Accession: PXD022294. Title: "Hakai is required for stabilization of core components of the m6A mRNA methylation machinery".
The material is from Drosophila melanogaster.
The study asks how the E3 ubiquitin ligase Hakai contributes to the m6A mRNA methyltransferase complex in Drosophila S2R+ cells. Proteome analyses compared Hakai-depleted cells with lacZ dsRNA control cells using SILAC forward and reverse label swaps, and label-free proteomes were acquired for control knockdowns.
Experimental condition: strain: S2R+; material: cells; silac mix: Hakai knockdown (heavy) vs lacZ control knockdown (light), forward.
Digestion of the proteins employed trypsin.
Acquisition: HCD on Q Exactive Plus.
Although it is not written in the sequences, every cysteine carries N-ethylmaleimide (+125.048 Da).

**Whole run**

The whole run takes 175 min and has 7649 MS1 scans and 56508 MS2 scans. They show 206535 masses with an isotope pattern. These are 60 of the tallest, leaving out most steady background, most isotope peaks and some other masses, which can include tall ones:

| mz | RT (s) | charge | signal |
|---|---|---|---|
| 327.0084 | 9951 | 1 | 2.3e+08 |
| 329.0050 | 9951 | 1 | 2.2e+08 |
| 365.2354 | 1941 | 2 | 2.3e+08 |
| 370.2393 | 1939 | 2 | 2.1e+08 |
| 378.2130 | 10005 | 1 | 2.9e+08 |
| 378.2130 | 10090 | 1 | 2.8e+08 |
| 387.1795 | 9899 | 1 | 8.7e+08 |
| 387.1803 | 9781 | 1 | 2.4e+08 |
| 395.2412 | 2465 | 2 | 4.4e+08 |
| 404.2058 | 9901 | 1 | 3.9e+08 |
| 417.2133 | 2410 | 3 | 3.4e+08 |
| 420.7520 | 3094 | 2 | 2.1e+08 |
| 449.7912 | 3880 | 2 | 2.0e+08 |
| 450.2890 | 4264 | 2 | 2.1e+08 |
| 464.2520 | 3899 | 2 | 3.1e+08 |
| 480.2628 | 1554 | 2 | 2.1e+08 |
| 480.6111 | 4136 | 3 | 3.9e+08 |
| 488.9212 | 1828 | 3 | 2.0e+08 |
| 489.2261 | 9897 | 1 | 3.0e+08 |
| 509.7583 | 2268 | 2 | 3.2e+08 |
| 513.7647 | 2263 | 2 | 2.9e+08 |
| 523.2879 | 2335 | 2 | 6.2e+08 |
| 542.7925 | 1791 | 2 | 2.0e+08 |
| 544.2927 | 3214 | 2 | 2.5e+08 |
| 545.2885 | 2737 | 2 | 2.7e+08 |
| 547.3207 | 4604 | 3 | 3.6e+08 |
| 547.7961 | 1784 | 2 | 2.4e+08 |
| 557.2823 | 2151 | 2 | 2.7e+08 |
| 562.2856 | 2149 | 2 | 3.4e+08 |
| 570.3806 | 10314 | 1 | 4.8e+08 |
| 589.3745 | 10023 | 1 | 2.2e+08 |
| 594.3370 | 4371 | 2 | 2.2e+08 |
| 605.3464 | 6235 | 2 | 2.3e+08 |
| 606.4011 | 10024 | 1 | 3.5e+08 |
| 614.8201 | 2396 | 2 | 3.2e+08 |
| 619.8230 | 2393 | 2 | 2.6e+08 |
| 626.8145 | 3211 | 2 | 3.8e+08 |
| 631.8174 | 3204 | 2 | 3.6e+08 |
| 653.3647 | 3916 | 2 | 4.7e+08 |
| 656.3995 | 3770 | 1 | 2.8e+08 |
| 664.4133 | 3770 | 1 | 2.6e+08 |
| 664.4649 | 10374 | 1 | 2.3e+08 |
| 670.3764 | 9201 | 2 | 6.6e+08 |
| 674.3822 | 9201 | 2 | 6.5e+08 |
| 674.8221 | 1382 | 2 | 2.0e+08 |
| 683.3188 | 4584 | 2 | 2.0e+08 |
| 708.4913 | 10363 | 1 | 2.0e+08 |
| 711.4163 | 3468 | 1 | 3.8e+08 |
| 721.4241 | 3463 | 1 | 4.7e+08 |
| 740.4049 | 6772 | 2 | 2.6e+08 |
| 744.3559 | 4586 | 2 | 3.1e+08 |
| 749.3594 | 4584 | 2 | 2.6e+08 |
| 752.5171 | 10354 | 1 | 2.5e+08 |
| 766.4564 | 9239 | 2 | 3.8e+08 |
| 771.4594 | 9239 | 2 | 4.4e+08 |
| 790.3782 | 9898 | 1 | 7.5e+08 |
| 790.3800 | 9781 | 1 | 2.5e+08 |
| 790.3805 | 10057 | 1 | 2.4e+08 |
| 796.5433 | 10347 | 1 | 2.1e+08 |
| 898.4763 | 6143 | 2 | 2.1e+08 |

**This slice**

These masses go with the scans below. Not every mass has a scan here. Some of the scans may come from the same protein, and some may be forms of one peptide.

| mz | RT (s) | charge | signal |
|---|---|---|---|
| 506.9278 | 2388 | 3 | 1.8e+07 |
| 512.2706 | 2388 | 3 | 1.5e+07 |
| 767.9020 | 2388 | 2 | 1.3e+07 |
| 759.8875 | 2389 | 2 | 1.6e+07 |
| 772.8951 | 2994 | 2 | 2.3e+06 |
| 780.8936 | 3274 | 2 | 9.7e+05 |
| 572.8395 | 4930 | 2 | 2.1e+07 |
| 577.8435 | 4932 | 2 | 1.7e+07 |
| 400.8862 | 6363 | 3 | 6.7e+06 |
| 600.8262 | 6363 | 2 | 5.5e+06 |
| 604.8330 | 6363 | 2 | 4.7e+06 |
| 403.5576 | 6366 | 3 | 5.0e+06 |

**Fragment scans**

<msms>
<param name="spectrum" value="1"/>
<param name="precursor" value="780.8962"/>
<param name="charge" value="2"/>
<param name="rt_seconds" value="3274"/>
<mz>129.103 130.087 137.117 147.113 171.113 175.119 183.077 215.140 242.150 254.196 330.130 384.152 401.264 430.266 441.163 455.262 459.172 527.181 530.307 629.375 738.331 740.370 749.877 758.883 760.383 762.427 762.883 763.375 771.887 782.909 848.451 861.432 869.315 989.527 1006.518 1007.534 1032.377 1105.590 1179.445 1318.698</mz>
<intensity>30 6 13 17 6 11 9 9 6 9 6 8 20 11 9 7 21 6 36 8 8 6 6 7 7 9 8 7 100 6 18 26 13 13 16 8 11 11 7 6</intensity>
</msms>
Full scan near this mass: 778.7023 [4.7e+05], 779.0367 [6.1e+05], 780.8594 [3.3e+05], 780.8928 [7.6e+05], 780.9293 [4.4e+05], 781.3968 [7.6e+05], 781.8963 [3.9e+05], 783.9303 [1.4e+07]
Annotation:
y1 147.113
y6 760.383
y7 861.432
y8 989.527
b3 330.130
b4 459.172
y1-H2O 129.103
y1-NH3 130.087
b2-H2O 183.077
b4-H2O 441.163
prec-H2O(2+) 771.887
Best match: (+42.01)-TGEELKTEENQLK (0.85)
From: Apoptosis inhibitor 5 homolog (cass, Q9V431)

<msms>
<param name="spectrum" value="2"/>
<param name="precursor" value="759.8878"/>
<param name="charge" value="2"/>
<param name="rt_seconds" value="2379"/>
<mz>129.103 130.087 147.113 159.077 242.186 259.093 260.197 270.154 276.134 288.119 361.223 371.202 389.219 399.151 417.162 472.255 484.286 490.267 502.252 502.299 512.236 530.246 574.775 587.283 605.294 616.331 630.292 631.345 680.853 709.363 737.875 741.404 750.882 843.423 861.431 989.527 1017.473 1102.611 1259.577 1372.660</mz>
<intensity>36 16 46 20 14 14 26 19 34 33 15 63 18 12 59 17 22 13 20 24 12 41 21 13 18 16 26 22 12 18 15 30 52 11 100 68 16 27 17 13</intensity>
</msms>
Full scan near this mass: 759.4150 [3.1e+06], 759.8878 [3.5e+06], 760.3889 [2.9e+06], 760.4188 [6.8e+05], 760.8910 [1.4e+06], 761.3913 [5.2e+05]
Relative to scan 1, the neutral mass is about 42.02 Da lighter. The peaks in common include scan 1's y1, y7 and y8. Shifted by that mass: scan 1's b3 to 288.119, b4 to 417.162.
Annotation:
y1 147.113
y2 260.197
y4 502.299
y5 631.345
y7 861.431
y8 989.527
y9 1102.611
y10(2+) 616.331
y11(2+) 680.853
y12(2+) 709.363
b2 159.077
b3 288.119
b4 417.162
b5 530.246
b9 1017.473
b11 1259.577
b11(2+) 630.292
b12 1372.660
y1-H2O 129.103
y1-NH3 130.087
y2-H2O 242.186
y4-H2O 484.286
y7-H2O 843.423
b4-H2O 399.151
b5-H2O 512.236
a5 502.252
prec-H2O(2+) 750.882
internal-EE 259.093
Best match: TGEELKTEENQLK (0.99)
From: Apoptosis inhibitor 5 homolog (cass, Q9V431)

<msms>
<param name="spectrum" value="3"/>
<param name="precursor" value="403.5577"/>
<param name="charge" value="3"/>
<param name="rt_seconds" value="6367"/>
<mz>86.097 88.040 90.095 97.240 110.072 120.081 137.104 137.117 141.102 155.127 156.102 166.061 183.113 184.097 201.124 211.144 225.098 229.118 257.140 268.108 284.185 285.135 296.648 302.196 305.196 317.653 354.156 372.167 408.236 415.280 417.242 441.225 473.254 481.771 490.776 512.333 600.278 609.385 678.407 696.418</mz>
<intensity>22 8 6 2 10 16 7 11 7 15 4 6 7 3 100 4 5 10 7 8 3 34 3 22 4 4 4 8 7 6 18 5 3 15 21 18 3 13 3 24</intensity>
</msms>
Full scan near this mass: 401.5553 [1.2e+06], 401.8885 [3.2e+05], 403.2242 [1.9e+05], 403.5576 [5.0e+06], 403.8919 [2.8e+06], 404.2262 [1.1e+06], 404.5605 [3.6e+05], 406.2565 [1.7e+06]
Annotation:
y1 155.127
y2 302.196
y3 415.280
y4 512.333
y5 609.385
y5(2+) 305.196
y6 696.418
y7(2+) 417.242
y8(2+) 490.776
b2 229.118
b5 600.278
y1-H2O 137.117
y2-H2O 284.185
y6-H2O 678.407
y7-H2O(2+) 408.236
y8-H2O(2+) 481.771
a1 88.040
a2 201.124
internal-PI 211.144
internal-HS 225.098
internal-FH-CO 257.140
internal-FH 285.135
internal-FHS-H2O 354.156
internal-FHS 372.167
immonium L/I 86.097
immonium H 110.072
immonium F 120.081
Best match: DLFHSPPIFK(+8.01) (0.99)
From: Apoptosis inhibitor 5 homolog (cass, Q9V431)

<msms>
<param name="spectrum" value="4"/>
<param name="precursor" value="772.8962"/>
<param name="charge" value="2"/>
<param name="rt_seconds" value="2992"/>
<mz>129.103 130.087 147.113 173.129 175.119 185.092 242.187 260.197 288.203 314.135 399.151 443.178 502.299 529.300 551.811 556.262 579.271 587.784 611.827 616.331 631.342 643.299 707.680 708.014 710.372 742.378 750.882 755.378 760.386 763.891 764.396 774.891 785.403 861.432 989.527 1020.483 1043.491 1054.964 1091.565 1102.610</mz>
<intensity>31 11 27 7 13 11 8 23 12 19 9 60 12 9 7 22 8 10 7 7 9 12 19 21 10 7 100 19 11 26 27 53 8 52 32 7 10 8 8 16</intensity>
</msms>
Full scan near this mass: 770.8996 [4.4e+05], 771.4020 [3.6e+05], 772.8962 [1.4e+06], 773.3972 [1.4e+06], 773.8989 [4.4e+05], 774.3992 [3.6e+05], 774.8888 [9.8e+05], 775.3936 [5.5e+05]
Against scan 2, the neutral mass is about 26.02 Da heavier. Shared peaks include scan 2's y1, y2, y4, y5, y7, y8, y9 and y10(2+). Moved by the same mass: scan 2's b2 to 185.092, b3 to 314.135, b4 to 443.178, b5 to 556.262, b9 to 1043.491.
Annotation:
y1 147.113
y2 260.197
y4 502.299
y5 631.342
y6 760.386
y7 861.432
y8 989.527
y9 1102.610
y9(2+) 551.811
y10(2+) 616.331
b2 185.092
b3 314.135
b4 443.178
b5 556.262
b7 785.403
b9 1043.491
b10(2+) 579.271
b11(2+) 643.299
y1-H2O 129.103
y1-NH3 130.087
y2-H2O 242.187
y6-H2O 742.378
prec-H2O(2+) 763.891
prec-H2O(2+) 13C 764.396
Best match: (+26.02)-TGEELKTEENQLK (0.90)
From: Apoptosis inhibitor 5 homolog (cass, Q9V431)

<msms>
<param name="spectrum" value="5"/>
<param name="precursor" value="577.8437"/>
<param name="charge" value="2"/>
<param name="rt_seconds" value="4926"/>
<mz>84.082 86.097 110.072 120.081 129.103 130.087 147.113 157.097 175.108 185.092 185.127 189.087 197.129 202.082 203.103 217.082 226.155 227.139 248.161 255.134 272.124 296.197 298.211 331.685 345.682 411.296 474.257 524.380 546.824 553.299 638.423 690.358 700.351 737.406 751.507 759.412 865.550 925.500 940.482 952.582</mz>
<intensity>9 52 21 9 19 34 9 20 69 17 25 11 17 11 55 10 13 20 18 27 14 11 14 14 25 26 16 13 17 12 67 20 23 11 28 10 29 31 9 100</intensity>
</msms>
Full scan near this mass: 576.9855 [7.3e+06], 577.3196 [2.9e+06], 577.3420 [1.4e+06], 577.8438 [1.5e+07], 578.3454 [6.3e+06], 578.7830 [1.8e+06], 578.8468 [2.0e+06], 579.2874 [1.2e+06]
Annotation:
y1 185.127
y2 298.211
y3 411.296
y4 524.380
y5 638.423
y6 751.507
y7 865.550
y8 952.582
b2 203.103
b2-H2O 185.092
b3-H2O 272.124
a2 175.108
internal-TS 189.087
internal-SN 202.082
immonium L/I 86.097
Best match: TTSNINILIR(+10.01) (0.99)
From: Apoptosis inhibitor 5 homolog (cass, Q9V431)

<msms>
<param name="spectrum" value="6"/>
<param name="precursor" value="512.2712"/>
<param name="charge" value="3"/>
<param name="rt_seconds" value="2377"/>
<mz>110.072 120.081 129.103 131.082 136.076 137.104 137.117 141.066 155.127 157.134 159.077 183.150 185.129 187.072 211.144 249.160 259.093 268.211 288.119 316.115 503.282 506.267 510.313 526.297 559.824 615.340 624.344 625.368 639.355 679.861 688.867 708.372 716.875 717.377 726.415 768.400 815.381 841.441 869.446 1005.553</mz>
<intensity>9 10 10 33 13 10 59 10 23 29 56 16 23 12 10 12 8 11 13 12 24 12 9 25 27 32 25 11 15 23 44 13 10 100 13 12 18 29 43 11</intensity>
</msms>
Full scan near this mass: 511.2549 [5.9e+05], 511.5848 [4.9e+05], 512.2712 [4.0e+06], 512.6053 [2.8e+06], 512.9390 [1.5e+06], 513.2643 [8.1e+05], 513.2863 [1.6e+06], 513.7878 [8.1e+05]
Compared with scan 2, the neutral mass is about 16.03 Da heavier. The peaks in common include scan 2's b2 and b3. Shifted by that mass, divided by the ion's charge: that scan's y8 to 1005.553, y10(2+) to 624.344, y11(2+) to 688.867, y12(2+) to 717.377.
Annotation:
y1 155.127
y2 268.211
y4 510.313
y5 639.355
y6 768.400
y7 869.446
y8 1005.553
y8(2+) 503.282
y9(2+) 559.824
y10(2+) 624.344
y11(2+) 688.867
y12(2+) 717.377
b2 159.077
b3 288.119
y1-H2O 137.117
y10-H2O(2+) 615.340
y11-H2O(2+) 679.861
y12-H2O(2+) 708.372
b2-H2O 141.066
a2 131.082
prec-H2O(3+) 506.267
internal-GE 187.072
internal-EE 259.093
internal-GEE 316.115
Best match: TGEELK(+8.01)TEENQLK(+8.01) (0.99)
From: Apoptosis inhibitor 5 homolog (cass, Q9V431)

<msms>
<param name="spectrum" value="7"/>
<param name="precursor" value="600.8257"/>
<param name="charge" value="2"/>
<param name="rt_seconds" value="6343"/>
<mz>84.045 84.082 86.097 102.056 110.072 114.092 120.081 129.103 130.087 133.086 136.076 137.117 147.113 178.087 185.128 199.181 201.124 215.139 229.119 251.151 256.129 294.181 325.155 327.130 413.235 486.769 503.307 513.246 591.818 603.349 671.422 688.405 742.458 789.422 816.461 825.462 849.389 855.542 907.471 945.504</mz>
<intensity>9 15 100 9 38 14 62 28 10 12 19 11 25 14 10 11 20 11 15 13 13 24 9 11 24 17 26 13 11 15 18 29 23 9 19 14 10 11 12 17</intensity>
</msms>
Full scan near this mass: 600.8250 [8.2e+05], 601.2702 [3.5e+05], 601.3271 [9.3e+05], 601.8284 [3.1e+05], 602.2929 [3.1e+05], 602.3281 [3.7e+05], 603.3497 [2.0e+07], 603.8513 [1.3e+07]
Compared with scan 3, this peptide measures about 8.01 Da lighter. Shared peaks include scan 3's b2. Shifted by that mass, divided by the ion's charge: that scan's y1 to 147.113, y2 to 294.181, y6 to 688.405, y7(2+) to 413.235, y8(2+) to 486.769.
Annotation:
y1 147.113
y2 294.181
y6 688.405
y7 825.462
y7(2+) 413.235
y8(2+) 486.769
b2 229.119
b4 513.246
b8 907.471
y1-H2O 129.103
y1-NH3 130.087
a2 201.124
prec-H2O(2+) 591.818
immonium K-NH3 84.082
immonium L/I 86.097
immonium H 110.072
immonium F 120.081
Best match: DLFHSPPIFK (0.99)
From: Apoptosis inhibitor 5 homolog (cass, Q9V431)

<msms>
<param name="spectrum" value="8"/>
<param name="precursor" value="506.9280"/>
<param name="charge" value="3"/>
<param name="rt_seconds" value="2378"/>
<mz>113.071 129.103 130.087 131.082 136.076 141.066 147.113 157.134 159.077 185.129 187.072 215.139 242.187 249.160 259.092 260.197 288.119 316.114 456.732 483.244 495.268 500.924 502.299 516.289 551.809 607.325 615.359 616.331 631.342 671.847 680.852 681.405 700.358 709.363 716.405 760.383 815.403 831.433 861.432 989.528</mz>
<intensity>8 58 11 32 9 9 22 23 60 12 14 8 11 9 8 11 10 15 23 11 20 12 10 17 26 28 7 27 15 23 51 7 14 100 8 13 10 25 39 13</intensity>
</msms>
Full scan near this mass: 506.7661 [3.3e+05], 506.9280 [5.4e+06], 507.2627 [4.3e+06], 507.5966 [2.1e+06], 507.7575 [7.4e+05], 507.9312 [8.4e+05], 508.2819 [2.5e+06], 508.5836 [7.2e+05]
The same neutral mass as scan 2, in a different charge state and at about the same time. The peaks in common include that scan's y2, y4, y5, y7, y8, y10(2+), y11(2+) and y12(2+).
Annotation:
y1 147.113
y2 260.197
y4 502.299
y5 631.342
y6 760.383
y7 861.432
y8 989.528
y8(2+) 495.268
y9(2+) 551.809
y10(2+) 616.331
y11(2+) 680.852
y12(2+) 709.363
b2 159.077
b3 288.119
y1-H2O 129.103
y1-NH3 130.087
y2-H2O 242.187
y10-H2O(2+) 607.325
y11-H2O(2+) 671.847
y12-H2O(2+) 700.358
b2-H2O 141.066
a2 131.082
prec-H2O(3+) 500.924
internal-GE 187.072
internal-EE 259.092
internal-GEE 316.114
Best match: TGEELKTEENQLK (0.99)
From: Apoptosis inhibitor 5 homolog (cass, Q9V431)

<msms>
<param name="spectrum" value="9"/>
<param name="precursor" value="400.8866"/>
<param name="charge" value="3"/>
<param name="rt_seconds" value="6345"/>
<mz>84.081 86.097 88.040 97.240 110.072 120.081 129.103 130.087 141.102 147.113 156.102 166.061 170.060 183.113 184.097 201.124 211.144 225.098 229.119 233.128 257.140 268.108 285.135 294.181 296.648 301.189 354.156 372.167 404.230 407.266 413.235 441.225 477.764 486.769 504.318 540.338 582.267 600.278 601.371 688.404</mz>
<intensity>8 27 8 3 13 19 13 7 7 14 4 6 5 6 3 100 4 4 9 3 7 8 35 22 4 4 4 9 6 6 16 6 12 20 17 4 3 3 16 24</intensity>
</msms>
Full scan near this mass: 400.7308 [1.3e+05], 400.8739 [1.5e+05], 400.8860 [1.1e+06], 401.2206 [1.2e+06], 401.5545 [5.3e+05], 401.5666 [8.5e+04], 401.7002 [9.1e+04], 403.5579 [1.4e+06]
The same neutral mass as scan 7, at another charge and at about the same time. Recurring here: scan 7's b2, y1, y2, y6, y7(2+) and y8(2+).
Annotation:
y1 147.113
y2 294.181
y3 407.266
y4 504.318
y5 601.371
y5(2+) 301.189
y6 688.404
y7(2+) 413.235
y8(2+) 486.769
b2 229.119
b5 600.278
y1-H2O 129.103
y1-NH3 130.087
y7-H2O(2+) 404.230
y8-H2O(2+) 477.764
b5-H2O 582.267
a1 88.040
a2 201.124
internal-PI 211.144
internal-HS 225.098
internal-FH-CO 257.140
internal-FH 285.135
internal-FHS-H2O 354.156
internal-FHS 372.167
immonium K-NH3 84.081
immonium L/I 86.097
immonium H 110.072
immonium F 120.081
Best match: DLFHSPPIFK (0.99)
From: Apoptosis inhibitor 5 homolog (cass, Q9V431)

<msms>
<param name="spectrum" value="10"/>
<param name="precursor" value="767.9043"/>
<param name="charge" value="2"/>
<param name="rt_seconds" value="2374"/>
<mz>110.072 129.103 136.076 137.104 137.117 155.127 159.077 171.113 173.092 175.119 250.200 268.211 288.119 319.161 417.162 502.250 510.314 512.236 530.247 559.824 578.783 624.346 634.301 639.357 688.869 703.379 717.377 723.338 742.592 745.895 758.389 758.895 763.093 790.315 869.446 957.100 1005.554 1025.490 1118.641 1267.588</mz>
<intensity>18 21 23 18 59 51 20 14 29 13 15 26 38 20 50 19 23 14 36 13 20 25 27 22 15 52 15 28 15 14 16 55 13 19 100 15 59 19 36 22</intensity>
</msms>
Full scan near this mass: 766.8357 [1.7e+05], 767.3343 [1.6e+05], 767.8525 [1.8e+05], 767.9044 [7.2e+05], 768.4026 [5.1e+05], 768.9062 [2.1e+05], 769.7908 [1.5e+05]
Same neutral mass as scan 6, in a different charge state and at about the same time. Shared peaks include that scan's y4, y5, y7, y8, y9(2+), y10(2+), y11(2+) and y12(2+).
Annotation:
y1 155.127
y2 268.211
y4 510.314
y5 639.357
y7 869.446
y8 1005.554
y9 1118.641
y9(2+) 559.824
y10(2+) 624.346
y11(2+) 688.869
y12(2+) 717.377
b2 159.077
b3 288.119
b4 417.162
b5 530.247
b9 1025.490
b11 1267.588
b11(2+) 634.301
y1-H2O 137.117
y2-H2O 250.200
b5-H2O 512.236
a5 502.250
prec-H2O(2+) 758.895
Best match: TGEELK(+8.01)TEENQLK(+8.01) (0.99)
From: Apoptosis inhibitor 5 homolog (cass, Q9V431)

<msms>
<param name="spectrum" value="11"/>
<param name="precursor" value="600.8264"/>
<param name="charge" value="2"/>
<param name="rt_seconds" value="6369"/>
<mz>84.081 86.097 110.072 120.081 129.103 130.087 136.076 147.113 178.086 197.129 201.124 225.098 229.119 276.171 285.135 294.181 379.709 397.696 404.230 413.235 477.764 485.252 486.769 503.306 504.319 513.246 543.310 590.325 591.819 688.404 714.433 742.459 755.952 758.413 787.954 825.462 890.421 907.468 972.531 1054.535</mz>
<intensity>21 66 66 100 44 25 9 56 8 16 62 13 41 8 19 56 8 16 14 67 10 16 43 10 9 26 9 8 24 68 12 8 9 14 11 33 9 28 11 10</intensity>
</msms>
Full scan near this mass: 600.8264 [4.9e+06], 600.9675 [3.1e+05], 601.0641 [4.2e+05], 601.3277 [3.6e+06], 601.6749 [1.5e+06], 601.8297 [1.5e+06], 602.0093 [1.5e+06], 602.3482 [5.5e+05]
The same neutral mass as scan 9, at another charge and at about the same time. Shared peaks include scan 9's b2, y1, y2, y4, y6, y7(2+) and y8(2+).
Annotation:
y1 147.113
y2 294.181
y4 504.319
y6 688.404
y7 825.462
y7(2+) 413.235
y8 972.531
y8(2+) 486.769
y9(2+) 543.310
b2 229.119
b4 513.246
b7(2+) 397.696
b8 907.468
b9 1054.535
y1-H2O 129.103
y1-NH3 130.087
y2-H2O 276.171
y7-H2O(2+) 404.230
y8-H2O(2+) 477.764
a2 201.124
a4 485.252
prec-H2O(2+) 591.819
internal-HS 225.098
internal-FH 285.135
immonium K-NH3 84.081
immonium L/I 86.097
immonium H 110.072
immonium F 120.081
Best match: DLFHSPPIFK (0.99)
From: Apoptosis inhibitor 5 homolog (cass, Q9V431)

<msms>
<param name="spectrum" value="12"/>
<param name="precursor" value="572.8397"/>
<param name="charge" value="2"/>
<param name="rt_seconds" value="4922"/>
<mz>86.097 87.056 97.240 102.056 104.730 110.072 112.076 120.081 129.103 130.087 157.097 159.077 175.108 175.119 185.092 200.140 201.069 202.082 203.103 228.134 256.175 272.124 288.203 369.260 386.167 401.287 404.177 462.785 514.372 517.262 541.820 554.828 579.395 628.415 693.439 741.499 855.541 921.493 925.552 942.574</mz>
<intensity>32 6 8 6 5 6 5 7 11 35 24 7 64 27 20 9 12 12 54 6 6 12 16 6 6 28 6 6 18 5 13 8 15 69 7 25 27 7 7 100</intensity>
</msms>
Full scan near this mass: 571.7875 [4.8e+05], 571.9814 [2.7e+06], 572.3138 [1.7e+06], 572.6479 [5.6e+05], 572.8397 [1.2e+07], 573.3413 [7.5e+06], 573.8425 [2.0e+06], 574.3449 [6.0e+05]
Compared with scan 5, the neutral mass is about 10.01 Da lighter. The peaks in common include that scan's b2. Moved by the same mass: that scan's y1 to 175.119, y2 to 288.203, y3 to 401.287, y4 to 514.372, y5 to 628.415.
Annotation:
y1 175.119
y2 288.203
y3 401.287
y4 514.372
y5 628.415
y6 741.499
y7 855.541
y8 942.574
b2 203.103
b4 404.177
b5 517.262
y8-NH3 925.552
y8-H2O(2+) 462.785
b2-H2O 185.092
b3-H2O 272.124
b4-H2O 386.167
a2 175.108
internal-NI-CO 200.140
internal-SN 202.082
internal-NI 228.134
immonium L/I 86.097
immonium N 87.056
Best match: TTSNINILIR (0.99)
From: Apoptosis inhibitor 5 homolog (cass, Q9V431)

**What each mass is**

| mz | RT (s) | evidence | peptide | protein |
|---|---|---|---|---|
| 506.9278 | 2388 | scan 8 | TGEELKTEENQLK | cass |
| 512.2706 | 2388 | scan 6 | TGEELK(+8.01)TEENQLK(+8.01) | cass |
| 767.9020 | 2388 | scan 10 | TGEELK(+8.01)TEENQLK(+8.01) | cass |
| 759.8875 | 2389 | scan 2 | TGEELKTEENQLK | cass |
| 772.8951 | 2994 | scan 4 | (+26.02)-TGEELKTEENQLK | cass |
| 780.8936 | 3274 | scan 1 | (+42.01)-TGEELKTEENQLK | cass |
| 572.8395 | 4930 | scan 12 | TTSNINILIR | cass |
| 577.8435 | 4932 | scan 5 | TTSNINILIR(+10.01) | cass |
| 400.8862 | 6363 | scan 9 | DLFHSPPIFK | cass |
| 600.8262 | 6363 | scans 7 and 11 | DLFHSPPIFK | cass |
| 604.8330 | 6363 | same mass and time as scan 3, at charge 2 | DLFHSPPIFK(+8.01) | cass |
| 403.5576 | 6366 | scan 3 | DLFHSPPIFK(+8.01) | cass |

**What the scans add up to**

- Scans 1, 2, 3, 4, 5, 6, 7, 8, 9, 10, 11 and 12: 3 peptides of Apoptosis inhibitor 5 homolog (cass, Q9V431). These scans cover residues 403-415 and 421-440 of its 536 residues.